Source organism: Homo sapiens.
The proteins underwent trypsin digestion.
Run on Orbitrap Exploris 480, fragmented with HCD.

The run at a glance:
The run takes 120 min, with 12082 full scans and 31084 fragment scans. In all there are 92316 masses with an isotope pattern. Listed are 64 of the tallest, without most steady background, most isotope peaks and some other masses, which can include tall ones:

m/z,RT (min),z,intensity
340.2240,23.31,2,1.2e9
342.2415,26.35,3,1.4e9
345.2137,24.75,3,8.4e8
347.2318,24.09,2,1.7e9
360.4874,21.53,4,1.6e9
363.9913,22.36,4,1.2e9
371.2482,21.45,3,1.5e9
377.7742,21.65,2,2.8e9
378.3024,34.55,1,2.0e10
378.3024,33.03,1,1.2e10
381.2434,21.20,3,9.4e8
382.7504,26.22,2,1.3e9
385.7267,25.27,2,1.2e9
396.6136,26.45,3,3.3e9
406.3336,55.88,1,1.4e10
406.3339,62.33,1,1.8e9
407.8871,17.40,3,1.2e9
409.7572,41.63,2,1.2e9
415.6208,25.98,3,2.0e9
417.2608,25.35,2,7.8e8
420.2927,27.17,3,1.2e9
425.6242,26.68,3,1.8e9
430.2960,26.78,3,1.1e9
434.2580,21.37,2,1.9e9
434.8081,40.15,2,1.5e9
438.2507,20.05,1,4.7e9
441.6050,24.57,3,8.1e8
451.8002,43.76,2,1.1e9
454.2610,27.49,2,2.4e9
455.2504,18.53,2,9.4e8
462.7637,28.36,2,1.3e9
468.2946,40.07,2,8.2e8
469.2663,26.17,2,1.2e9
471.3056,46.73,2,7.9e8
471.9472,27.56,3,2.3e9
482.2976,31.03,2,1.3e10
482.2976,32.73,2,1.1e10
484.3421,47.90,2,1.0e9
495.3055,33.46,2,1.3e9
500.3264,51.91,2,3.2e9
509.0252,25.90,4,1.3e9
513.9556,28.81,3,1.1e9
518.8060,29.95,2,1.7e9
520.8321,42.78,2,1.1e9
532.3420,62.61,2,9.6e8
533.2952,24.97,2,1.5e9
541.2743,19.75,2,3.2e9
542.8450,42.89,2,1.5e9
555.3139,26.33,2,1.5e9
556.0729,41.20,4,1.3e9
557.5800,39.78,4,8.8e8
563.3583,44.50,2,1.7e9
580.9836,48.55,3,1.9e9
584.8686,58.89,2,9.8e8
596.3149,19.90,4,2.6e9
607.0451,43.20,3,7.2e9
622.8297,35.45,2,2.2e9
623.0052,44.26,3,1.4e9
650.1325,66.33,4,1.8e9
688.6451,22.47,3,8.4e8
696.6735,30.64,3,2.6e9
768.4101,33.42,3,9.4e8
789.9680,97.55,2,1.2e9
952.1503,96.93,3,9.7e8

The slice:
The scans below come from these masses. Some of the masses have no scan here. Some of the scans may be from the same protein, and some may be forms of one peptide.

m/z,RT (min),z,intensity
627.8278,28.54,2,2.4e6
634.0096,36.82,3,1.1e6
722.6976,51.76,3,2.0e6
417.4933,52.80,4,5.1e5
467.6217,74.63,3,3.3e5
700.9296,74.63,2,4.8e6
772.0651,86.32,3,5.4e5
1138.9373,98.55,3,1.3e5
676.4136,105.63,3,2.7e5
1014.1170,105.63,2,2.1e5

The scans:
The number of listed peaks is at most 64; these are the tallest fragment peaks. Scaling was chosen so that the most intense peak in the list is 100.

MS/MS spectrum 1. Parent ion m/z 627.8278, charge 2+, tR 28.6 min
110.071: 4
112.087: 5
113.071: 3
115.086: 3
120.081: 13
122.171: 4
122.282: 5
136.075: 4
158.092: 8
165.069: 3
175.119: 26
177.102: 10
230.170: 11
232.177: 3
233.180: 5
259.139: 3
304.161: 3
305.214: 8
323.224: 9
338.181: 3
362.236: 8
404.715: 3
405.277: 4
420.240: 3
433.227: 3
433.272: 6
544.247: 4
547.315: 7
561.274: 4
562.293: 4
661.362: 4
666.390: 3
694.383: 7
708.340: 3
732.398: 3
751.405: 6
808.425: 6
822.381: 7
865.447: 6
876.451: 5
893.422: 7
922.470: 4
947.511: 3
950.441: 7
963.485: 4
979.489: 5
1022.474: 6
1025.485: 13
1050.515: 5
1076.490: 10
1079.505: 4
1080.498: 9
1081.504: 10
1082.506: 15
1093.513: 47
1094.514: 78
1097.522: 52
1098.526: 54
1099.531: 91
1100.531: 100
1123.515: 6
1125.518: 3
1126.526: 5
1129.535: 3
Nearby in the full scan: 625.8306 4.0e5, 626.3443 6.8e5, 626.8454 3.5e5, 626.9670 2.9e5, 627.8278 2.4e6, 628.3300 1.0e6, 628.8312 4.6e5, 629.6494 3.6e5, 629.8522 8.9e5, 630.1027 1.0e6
Best hit: [TMTpro]-GAGGFGGGGGTR
Confidence in the match: firm
Other candidates: none
From: THO complex subunit 4 (ALYREF, Q86V81)
Labelled peaks:
110.071: 4 [none]
112.087: 5 [R-NH3 immonium]
113.071: 3 [none]
115.086: 3 [none]
120.081: 13 [F immonium]
122.171: 4 [none]
122.282: 5 [none]
136.075: 4 [none]
158.092: 8 [y1-NH3]
165.069: 3 [none]
175.119: 26 [y1]
177.102: 10 [none]
230.170: 11 [none]
232.177: 3 [none]
233.180: 5 [none]
259.139: 3 [y2-NH3]
304.161: 3 [none]
305.214: 8 [whole tag]
323.224: 9 [none]
338.181: 3 [none]
362.236: 8 [b1]
404.715: 3 [none]
405.277: 4 [a2]
420.240: 3 [none]
433.227: 3 [none]
433.272: 6 [b2]
544.247: 4 [y7-NH3]
547.315: 7 [b4]
561.274: 4 [y7]
562.293: 4 [none]
661.362: 4 [none]
666.390: 3 [a5]
694.383: 7 [b5]
708.340: 3 [y8]
732.398: 3 [none]
751.405: 6 [b6]
808.425: 6 [b7]
822.381: 7 [y10]
865.447: 6 [b8]
876.451: 5 [none]
893.422: 7 [y11]
922.470: 4 [b9]
947.511: 3 [none]
950.441: 7 [none]
963.485: 4 [none]
979.489: 5 [b10]
1022.474: 6 [none]
1025.485: 13 [none]
1050.515: 5 [none]
1076.490: 10 [none]
1079.505: 4 [none]
1080.498: 9 [none]
1081.504: 10 [none]
1082.506: 15 [none]
1093.513: 47 [none]
1094.514: 78 [none]
1097.522: 52 [none]
1098.526: 54 [none]
1099.531: 91 [none]
1100.531: 100 [none]
1123.515: 6 [none]
1125.518: 3 [none]
1126.526: 5 [none]
1129.535: 3 [none]

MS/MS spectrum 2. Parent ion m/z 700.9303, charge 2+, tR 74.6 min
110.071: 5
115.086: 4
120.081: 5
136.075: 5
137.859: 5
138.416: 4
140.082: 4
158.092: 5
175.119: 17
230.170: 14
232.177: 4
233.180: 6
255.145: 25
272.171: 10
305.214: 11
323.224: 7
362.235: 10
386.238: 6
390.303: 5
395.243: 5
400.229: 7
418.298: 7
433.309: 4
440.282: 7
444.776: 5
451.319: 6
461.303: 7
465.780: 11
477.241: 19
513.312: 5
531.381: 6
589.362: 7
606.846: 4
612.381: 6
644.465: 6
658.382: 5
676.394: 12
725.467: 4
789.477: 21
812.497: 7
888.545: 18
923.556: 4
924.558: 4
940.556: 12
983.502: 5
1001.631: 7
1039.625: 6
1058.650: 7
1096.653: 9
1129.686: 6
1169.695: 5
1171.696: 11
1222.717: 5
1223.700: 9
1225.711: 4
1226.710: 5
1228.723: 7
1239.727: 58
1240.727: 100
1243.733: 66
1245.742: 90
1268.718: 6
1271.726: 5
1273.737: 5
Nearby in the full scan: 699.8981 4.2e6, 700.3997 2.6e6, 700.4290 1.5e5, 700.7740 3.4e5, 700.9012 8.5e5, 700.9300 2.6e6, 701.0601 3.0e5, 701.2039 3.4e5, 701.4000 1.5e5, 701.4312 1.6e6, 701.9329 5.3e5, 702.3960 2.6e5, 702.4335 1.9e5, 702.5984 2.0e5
Best hit: [TMTpro]-GVQSLVLGAPR
Confidence in the match: firm
Other candidates: none
From: Integrin alpha-X (ITGAX, P20702)
Labelled peaks:
110.071: 5 [none]
115.086: 4 [none]
120.081: 5 [none]
136.075: 5 [none]
137.859: 5 [none]
138.416: 4 [none]
140.082: 4 [none]
158.092: 5 [y1-NH3]
175.119: 17 [y1]
230.170: 14 [none]
232.177: 4 [none]
233.180: 6 [none]
255.145: 25 [y2-NH3]
272.171: 10 [y2]
305.214: 11 [whole tag]
323.224: 7 [none]
362.235: 10 [b1]
386.238: 6 [none]
390.303: 5 [none]
395.243: 5 [none]
400.229: 7 [y4]
418.298: 7 [none]
433.309: 4 [a2]
440.282: 7 [none]
444.776: 5 [none]
451.319: 6 [none]
461.303: 7 [b2]
465.780: 11 [none]
477.241: 19 [none]
513.312: 5 [y5]
531.381: 6 [none]
589.362: 7 [b3]
606.846: 4 [none]
612.381: 6 [y6]
644.465: 6 [none]
658.382: 5 [b4-H2O]
676.394: 12 [b4]
725.467: 4 [y7]
789.477: 21 [b5]
812.497: 7 [y8]
888.545: 18 [b6]
923.556: 4 [none]
924.558: 4 [none]
940.556: 12 [y9]
983.502: 5 [none]
1001.631: 7 [b7]
1039.625: 6 [y10]
1058.650: 7 [b8]
1096.653: 9 [none]
1129.686: 6 [b9]
1169.695: 5 [none]
1171.696: 11 [none]
1222.717: 5 [none]
1223.700: 9 [none]
1225.711: 4 [none]
1226.710: 5 [none]
1228.723: 7 [none]
1239.727: 58 [none]
1240.727: 100 [none]
1243.733: 66 [none]
1245.742: 90 [none]
1268.718: 6 [none]
1271.726: 5 [none]
1273.737: 5 [none]

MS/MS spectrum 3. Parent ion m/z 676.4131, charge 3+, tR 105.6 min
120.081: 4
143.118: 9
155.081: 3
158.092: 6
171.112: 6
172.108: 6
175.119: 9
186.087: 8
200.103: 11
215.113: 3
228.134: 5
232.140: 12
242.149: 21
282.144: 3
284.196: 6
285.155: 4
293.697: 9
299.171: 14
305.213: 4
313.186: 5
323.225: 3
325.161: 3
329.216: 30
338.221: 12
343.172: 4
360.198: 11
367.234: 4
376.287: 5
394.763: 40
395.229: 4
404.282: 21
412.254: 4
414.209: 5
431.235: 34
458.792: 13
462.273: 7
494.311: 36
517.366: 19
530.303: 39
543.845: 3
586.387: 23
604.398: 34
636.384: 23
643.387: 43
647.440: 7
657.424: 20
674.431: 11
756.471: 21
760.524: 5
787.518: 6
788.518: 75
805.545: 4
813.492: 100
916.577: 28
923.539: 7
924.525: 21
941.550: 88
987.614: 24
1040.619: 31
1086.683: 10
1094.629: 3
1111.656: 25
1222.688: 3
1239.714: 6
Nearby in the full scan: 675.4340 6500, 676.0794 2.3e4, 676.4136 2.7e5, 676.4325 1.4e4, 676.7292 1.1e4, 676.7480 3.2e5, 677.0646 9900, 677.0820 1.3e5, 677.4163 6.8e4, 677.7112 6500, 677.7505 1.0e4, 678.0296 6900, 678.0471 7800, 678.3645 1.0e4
Best hit: [TMTpro]-VLSALQAVQGLLVAQGR
Confidence in the match: firm
Other candidates: none
From: Angiotensinogen (AGT, P01019)
Labelled peaks:
120.081: 4 [none]
143.118: 9 [int AV-CO]
155.081: 3 [none]
158.092: 6 [y1-NH3]
171.112: 6 [int AV]
172.108: 6 [int QA-CO]
175.119: 9 [y1]
186.087: 8 [int QG]
200.103: 11 [int QA]
215.113: 3 [y2-NH3]
228.134: 5 [int VQ]
232.140: 12 [y2]
242.149: 21 [int LQ]
282.144: 3 [none]
284.196: 6 [int GLL]
285.155: 4 [int VQG]
293.697: 9 [none]
299.171: 14 [int QAV]
305.213: 4 [whole tag]
313.186: 5 [int ALQ]
323.225: 3 [none]
325.161: 3 [none]
329.216: 30 [none]
338.221: 12 [none]
343.172: 4 [y3-NH3]
360.198: 11 [y3]
367.234: 4 [none]
376.287: 5 [a1]
394.763: 40 [none]
395.229: 4 [none]
404.282: 21 [b1]
412.254: 4 [int LQAV]
414.209: 5 [y4-NH3]
431.235: 34 [y4]
458.792: 13 [none]
462.273: 7 [none]
494.311: 36 [none]
517.366: 19 [b2]
530.303: 39 [y5]
543.845: 3 [none]
586.387: 23 [b3-H2O]
604.398: 34 [b3]
636.384: 23 [none]
643.387: 43 [y6]
647.440: 7 [none]
657.424: 20 [b4-H2O]
674.431: 11 [none]
756.471: 21 [y7]
760.524: 5 [a5]
787.518: 6 [none]
788.518: 75 [b5]
805.545: 4 [none]
813.492: 100 [y8]
916.577: 28 [b6]
923.539: 7 [none]
924.525: 21 [y9-NH3]
941.550: 88 [y9]
987.614: 24 [b7]
1040.619: 31 [y10]
1086.683: 10 [b8]
1094.629: 3 [y11-NH3]
1111.656: 25 [y11]
1222.688: 3 [y12-NH3]
1239.714: 6 [y12]

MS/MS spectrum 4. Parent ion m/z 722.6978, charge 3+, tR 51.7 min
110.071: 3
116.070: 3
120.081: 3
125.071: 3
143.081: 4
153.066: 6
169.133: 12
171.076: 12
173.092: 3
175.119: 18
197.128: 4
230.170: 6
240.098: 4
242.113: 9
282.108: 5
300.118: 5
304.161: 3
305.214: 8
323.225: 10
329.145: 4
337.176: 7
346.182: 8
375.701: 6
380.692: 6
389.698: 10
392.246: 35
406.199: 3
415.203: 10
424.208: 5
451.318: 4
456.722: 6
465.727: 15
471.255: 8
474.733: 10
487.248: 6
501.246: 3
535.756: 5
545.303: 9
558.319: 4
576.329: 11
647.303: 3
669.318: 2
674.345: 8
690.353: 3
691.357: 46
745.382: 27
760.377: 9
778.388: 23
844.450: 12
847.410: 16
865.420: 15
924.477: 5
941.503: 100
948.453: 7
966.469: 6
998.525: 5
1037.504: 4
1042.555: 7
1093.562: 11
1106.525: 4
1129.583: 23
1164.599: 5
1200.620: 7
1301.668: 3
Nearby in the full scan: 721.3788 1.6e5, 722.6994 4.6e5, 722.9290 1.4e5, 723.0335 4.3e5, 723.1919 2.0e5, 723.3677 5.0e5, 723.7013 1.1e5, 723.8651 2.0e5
Best hit: [TMTpro]-SPSDSSTASTPVAEQIER
Confidence in the match: firm
Other candidates: none
From: Drebrin (DBN1, Q16643)
Labelled peaks:
110.071: 3 [none]
116.070: 3 [none]
120.081: 3 [none]
125.071: 3 [none]
143.081: 4 [none]
153.066: 6 [none]
169.133: 12 [int PV-CO]
171.076: 12 [none]
173.092: 3 [int TA]
175.119: 18 [y1]
197.128: 4 [int PV]
230.170: 6 [none]
240.098: 4 [none]
242.113: 9 [none]
282.108: 5 [int PSD-H2O]
300.118: 5 [int PSD]
304.161: 3 [y2]
305.214: 8 [whole tag]
323.225: 10 [none]
329.145: 4 [int AEQ]
337.176: 7 [none]
346.182: 8 [none]
375.701: 6 [none]
380.692: 6 [none]
389.698: 10 [none]
392.246: 35 [b1]
406.199: 3 [none]
415.203: 10 [none]
424.208: 5 [none]
451.318: 4 [none]
456.722: 6 [none]
465.727: 15 [none]
471.255: 8 [y8 2+]
474.733: 10 [none]
487.248: 6 [none]
501.246: 3 [none]
535.756: 5 [none]
545.303: 9 [y4]
558.319: 4 [b3-H2O]
576.329: 11 [b3]
647.303: 3 [none]
669.318: 2 [none]
674.345: 8 [y5]
690.353: 3 [none]
691.357: 46 [b4]
745.382: 27 [y6]
760.377: 9 [b5-H2O]
778.388: 23 [b5]
844.450: 12 [y7]
847.410: 16 [b6-H2O]
865.420: 15 [b6]
924.477: 5 [y8-NH3]
941.503: 100 [y8]
948.453: 7 [b7-H2O]
966.469: 6 [b7]
998.525: 5 [none]
1037.504: 4 [b8]
1042.555: 7 [y9]
1093.562: 11 [none]
1106.525: 4 [b9-H2O]
1129.583: 23 [y10]
1164.599: 5 [none]
1200.620: 7 [y11]
1301.668: 3 [y12]

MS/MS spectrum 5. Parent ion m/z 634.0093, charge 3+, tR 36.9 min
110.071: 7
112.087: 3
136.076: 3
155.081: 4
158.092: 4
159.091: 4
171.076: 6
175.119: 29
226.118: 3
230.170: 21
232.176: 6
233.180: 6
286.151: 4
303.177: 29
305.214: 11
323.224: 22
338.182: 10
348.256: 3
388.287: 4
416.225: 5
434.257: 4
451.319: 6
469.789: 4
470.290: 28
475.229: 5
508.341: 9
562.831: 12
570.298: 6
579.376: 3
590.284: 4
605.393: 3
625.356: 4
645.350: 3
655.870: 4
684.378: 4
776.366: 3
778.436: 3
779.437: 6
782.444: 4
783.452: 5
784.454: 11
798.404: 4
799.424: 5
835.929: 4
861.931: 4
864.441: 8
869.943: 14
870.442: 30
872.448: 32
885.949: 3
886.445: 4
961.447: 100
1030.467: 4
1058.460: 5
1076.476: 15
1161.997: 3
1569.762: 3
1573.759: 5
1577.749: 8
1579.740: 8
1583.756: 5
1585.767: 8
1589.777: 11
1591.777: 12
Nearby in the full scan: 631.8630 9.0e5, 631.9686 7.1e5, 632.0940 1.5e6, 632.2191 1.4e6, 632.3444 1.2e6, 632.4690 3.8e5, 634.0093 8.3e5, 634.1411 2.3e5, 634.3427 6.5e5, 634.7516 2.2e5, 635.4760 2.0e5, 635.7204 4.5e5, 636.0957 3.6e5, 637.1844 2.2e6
Best hit: [TMTpro]-SK[TMTpro]DGGAWGTEQR
Confidence in the match: firm
Other candidates: none
From: Galectin-1 (LGALS1, P09382)
Labelled peaks:
110.071: 7 [none]
112.087: 3 [R-NH3 immonium]
136.076: 3 [none]
155.081: 4 [none]
158.092: 4 [y1-NH3]
159.091: 4 [W immonium]
171.076: 6 [none]
175.119: 29 [y1]
226.118: 3 [none]
230.170: 21 [none]
232.176: 6 [none]
233.180: 6 [none]
286.151: 4 [y2-NH3]
303.177: 29 [y2]
305.214: 11 [whole tag]
323.224: 22 [none]
338.182: 10 [none]
348.256: 3 [none]
388.287: 4 [none]
416.225: 5 [none]
434.257: 4 [none]
451.319: 6 [none]
469.789: 4 [none]
470.290: 28 [b3 2+]
475.229: 5 [none]
508.341: 9 [none]
562.831: 12 [b6 2+]
570.298: 6 [none]
579.376: 3 [none]
590.284: 4 [y5]
605.393: 3 [none]
625.356: 4 [none]
645.350: 3 [none]
655.870: 4 [b7 2+]
684.378: 4 [b8 2+]
776.366: 3 [y6]
778.436: 3 [none]
779.437: 6 [none]
782.444: 4 [none]
783.452: 5 [none]
784.454: 11 [none]
798.404: 4 [none]
799.424: 5 [b10 2+]
835.929: 4 [none]
861.931: 4 [none]
864.441: 8 [none]
869.943: 14 [none]
870.442: 30 [none]
872.448: 32 [none]
885.949: 3 [none]
886.445: 4 [none]
961.447: 100 [y9]
1030.467: 4 [none]
1058.460: 5 [y10-H2O]
1076.476: 15 [y10]
1161.997: 3 [none]
1569.762: 3 [none]
1573.759: 5 [none]
1577.749: 8 [none]
1579.740: 8 [none]
1583.756: 5 [none]
1585.767: 8 [none]
1589.777: 11 [none]
1591.777: 12 [none]

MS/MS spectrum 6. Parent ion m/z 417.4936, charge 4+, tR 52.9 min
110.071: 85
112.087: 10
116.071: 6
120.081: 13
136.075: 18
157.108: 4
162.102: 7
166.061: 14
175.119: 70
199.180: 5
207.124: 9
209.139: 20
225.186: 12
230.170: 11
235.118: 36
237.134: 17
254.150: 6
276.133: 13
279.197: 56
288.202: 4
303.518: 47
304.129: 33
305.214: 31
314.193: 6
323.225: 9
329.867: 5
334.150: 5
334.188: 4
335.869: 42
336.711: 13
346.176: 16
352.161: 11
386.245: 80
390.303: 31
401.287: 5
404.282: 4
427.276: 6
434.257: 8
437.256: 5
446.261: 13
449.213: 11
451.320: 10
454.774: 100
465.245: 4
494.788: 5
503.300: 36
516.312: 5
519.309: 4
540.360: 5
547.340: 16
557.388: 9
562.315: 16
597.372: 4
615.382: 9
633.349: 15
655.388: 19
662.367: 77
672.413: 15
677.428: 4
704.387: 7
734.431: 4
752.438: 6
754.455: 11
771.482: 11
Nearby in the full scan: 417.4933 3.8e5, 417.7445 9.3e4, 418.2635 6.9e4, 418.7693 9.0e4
Best hit: [TMTpro]-LEDPHVDIIRR
Confidence in the match: firm
Other candidates: none
From: Transmembrane protein 43 (TMEM43, Q9BTV4)
Labelled peaks:
110.071: 85 [H immonium]
112.087: 10 [R-NH3 immonium]
116.071: 6 [none]
120.081: 13 [none]
136.075: 18 [none]
157.108: 4 [y1-H2O]
162.102: 7 [none]
166.061: 14 [none]
175.119: 70 [y1]
199.180: 5 [none]
207.124: 9 [int PH-CO]
209.139: 20 [int HV-CO]
225.186: 12 [none]
230.170: 11 [none]
235.118: 36 [int PH]
237.134: 17 [int HV]
254.150: 6 [none]
276.133: 13 [none]
279.197: 56 [y4 2+]
288.202: 4 [none]
303.518: 47 [y7 3+]
304.129: 33 [none]
305.214: 31 [whole tag]
314.193: 6 [y2-NH3]
323.225: 9 [none]
329.867: 5 [none]
334.150: 5 [none]
334.188: 4 [int PHV]
335.869: 42 [y8 3+]
336.711: 13 [y5 2+]
346.176: 16 [none]
352.161: 11 [int HVD]
386.245: 80 [y6 2+]
390.303: 31 [a1]
401.287: 5 [none]
404.282: 4 [none]
427.276: 6 [y3-NH3]
434.257: 8 [none]
437.256: 5 [none]
446.261: 13 [y7-NH3 2+]
449.213: 11 [int DPHV]
451.320: 10 [none]
454.774: 100 [y7 2+]
465.245: 4 [int HVDI]
494.788: 5 [y8-NH3 2+]
503.300: 36 [y8 2+]
516.312: 5 [none]
519.309: 4 [none]
540.360: 5 [y4-NH3]
547.340: 16 [b2]
557.388: 9 [y4]
562.315: 16 [none]
597.372: 4 [none]
615.382: 9 [none]
633.349: 15 [none]
655.388: 19 [y5-NH3]
662.367: 77 [b3]
672.413: 15 [y5]
677.428: 4 [none]
704.387: 7 [none]
734.431: 4 [none]
752.438: 6 [none]
754.455: 11 [y6-NH3]
771.482: 11 [y6]

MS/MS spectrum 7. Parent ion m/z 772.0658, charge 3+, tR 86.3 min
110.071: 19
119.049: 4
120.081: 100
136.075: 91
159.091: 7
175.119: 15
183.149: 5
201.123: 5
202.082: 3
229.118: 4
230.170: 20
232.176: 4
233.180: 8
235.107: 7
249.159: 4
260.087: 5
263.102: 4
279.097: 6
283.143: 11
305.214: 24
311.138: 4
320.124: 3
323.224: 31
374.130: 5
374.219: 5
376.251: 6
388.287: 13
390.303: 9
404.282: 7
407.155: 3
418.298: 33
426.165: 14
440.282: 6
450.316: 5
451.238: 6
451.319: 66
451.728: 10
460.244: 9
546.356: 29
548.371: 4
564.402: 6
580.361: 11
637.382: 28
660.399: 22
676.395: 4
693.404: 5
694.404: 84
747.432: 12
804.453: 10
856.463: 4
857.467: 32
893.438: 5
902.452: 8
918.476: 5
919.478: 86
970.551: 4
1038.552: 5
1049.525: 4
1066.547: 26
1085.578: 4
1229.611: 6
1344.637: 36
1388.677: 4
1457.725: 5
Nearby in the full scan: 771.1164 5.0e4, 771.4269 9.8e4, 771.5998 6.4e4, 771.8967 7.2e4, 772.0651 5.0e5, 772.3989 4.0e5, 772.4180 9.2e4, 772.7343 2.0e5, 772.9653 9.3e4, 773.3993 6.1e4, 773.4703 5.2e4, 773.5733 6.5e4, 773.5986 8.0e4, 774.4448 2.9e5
Best hit: [TMTpro]-IQNSGDFYDLYGGEK[TMTpro]
Confidence in the match: firm
Other candidates: none
From: Tyrosine-protein phosphatase non-receptor type 6 (PTPN6, P29350)
Labelled peaks:
110.071: 19 [none]
119.049: 4 [none]
120.081: 100 [F immonium]
136.075: 91 [Y immonium]
159.091: 7 [none]
175.119: 15 [none]
183.149: 5 [none]
201.123: 5 [int DL-CO]
202.082: 3 [int NS]
229.118: 4 [int DL]
230.170: 20 [none]
232.176: 4 [none]
233.180: 8 [none]
235.107: 7 [int DF-CO]
249.159: 4 [none]
260.087: 5 [int SGD]
263.102: 4 [int DF]
279.097: 6 [int YD]
283.143: 11 [int FY-CO]
305.214: 24 [whole tag]
311.138: 4 [int FY]
320.124: 3 [int GDF]
323.224: 31 [none]
374.130: 5 [int NSGD]
374.219: 5 [none]
376.251: 6 [none]
388.287: 13 [none]
390.303: 9 [a1]
404.282: 7 [none]
407.155: 3 [int SGDF]
418.298: 33 [b1]
426.165: 14 [int DFY]
440.282: 6 [none]
450.316: 5 [none]
451.238: 6 [none]
451.319: 66 [y1]
451.728: 10 [none]
460.244: 9 [none]
546.356: 29 [b2]
548.371: 4 [none]
564.402: 6 [none]
580.361: 11 [y2]
637.382: 28 [y3]
660.399: 22 [b3]
676.395: 4 [y4-H2O]
693.404: 5 [none]
694.404: 84 [y4]
747.432: 12 [b4]
804.453: 10 [b5]
856.463: 4 [none]
857.467: 32 [y5]
893.438: 5 [none]
902.452: 8 [b6-NH3]
918.476: 5 [none]
919.478: 86 [b6]
970.551: 4 [y6]
1038.552: 5 [a7]
1049.525: 4 [b7-NH3]
1066.547: 26 [b7]
1085.578: 4 [y7]
1229.611: 6 [b8]
1344.637: 36 [b9]
1388.677: 4 [none]
1457.725: 5 [b10]

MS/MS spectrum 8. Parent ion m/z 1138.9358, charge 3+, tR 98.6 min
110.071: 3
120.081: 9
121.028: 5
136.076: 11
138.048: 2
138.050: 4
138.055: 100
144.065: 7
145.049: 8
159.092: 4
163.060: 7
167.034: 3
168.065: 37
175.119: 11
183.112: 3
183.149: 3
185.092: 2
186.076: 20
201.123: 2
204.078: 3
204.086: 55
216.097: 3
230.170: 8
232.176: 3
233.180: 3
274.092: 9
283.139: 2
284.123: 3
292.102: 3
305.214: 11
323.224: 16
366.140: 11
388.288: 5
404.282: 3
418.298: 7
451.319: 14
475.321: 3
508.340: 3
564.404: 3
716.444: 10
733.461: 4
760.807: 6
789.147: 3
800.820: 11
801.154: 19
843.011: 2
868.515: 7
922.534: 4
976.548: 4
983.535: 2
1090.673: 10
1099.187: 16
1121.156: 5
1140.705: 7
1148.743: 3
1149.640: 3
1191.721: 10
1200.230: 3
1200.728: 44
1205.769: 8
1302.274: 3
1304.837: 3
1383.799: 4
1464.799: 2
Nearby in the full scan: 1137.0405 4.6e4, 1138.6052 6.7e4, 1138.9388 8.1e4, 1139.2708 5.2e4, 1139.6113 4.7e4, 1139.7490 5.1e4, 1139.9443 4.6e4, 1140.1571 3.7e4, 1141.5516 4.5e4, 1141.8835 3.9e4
Best hit: [TMTpro]-LNFTLVGK[TMTpro]PLLAFR carrying about 1216 Da of N-glycan of unsettled composition, taking the precursor as the M+1 isotope peak
Confidence in the match: good
Other candidates: none
From: Integrin alpha-X (ITGAX, P20702)
Labelled peaks:
110.071: 3 [none]
120.081: 9 [F immonium]
121.028: 5 [none]
136.076: 11 [none]
138.048: 2 [none]
138.050: 4 [none]
138.055: 100 [HexNAc fragment]
144.065: 7 [HexNAc fragment]
145.049: 8 [none]
159.092: 4 [none]
163.060: 7 [none]
167.034: 3 [none]
168.065: 37 [HexNAc-2H2O]
175.119: 11 [y1]
183.112: 3 [none]
183.149: 3 [none]
185.092: 2 [none]
186.076: 20 [HexNAc-H2O]
201.123: 2 [none]
204.078: 3 [none]
204.086: 55 [HexNAc]
216.097: 3 [none]
230.170: 8 [none]
232.176: 3 [none]
233.180: 3 [none]
274.092: 9 [none]
283.139: 2 [none]
284.123: 3 [none]
292.102: 3 [none]
305.214: 11 [whole tag]
323.224: 16 [none]
366.140: 11 [HexHexNAc]
388.288: 5 [none]
404.282: 3 [none]
418.298: 7 [b1]
451.319: 14 [none]
475.321: 3 [none]
508.340: 3 [none]
564.404: 3 [none]
716.444: 10 [y6]
733.461: 4 [none]
760.807: 6 [none]
789.147: 3 [none]
800.820: 11 [Y1 3+]
801.154: 19 [Y1 3+ isotope]
843.011: 2 [none]
868.515: 7 [Y2 3+]
922.534: 4 [Y3 3+]
976.548: 4 [Y4 3+]
983.535: 2 [none]
1090.673: 10 [none]
1099.187: 16 [Y0 2+]
1121.156: 5 [none]
1140.705: 7 [none]
1148.743: 3 [y7]
1149.640: 3 [none]
1191.721: 10 [none]
1200.230: 3 [none]
1200.728: 44 [Y1 2+]
1205.769: 8 [y8]
1302.274: 3 [Y2 2+]
1304.837: 3 [y9]
1383.799: 4 [none]
1464.799: 2 [none]

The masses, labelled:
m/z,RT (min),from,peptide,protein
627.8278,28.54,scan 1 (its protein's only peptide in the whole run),[TMTpro]-GAGGFGGGGGTR,ALYREF (rests on one peptide)
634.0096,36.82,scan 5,[TMTpro]-SK[TMTpro]DGGAWGTEQR,LGALS1
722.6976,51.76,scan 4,[TMTpro]-SPSDSSTASTPVAEQIER,DBN1
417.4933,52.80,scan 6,[TMTpro]-LEDPHVDIIRR,TMEM43
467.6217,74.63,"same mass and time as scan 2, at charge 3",[TMTpro]-GVQSLVLGAPR,ITGAX
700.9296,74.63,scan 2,[TMTpro]-GVQSLVLGAPR,ITGAX
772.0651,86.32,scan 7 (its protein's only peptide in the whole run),[TMTpro]-IQNSGDFYDLYGGEK[TMTpro],PTPN6 (rests on one peptide)
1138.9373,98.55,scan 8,"[TMTpro]-LNFTLVGK[TMTpro]PLLAFR plus an N-glycan near 1216 Da; its composition is open, taking the precursor as the M+1 isotope peak",ITGAX
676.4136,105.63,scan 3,[TMTpro]-VLSALQAVQGLLVAQGR,AGT
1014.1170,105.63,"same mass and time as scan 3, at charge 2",[TMTpro]-VLSALQAVQGLLVAQGR,AGT

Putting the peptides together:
- Scans 2 and 8: 2 peptides of Integrin alpha-X (ITGAX, P20702). These scans cover residues 416-426 and 734-747 of its 1163 residues.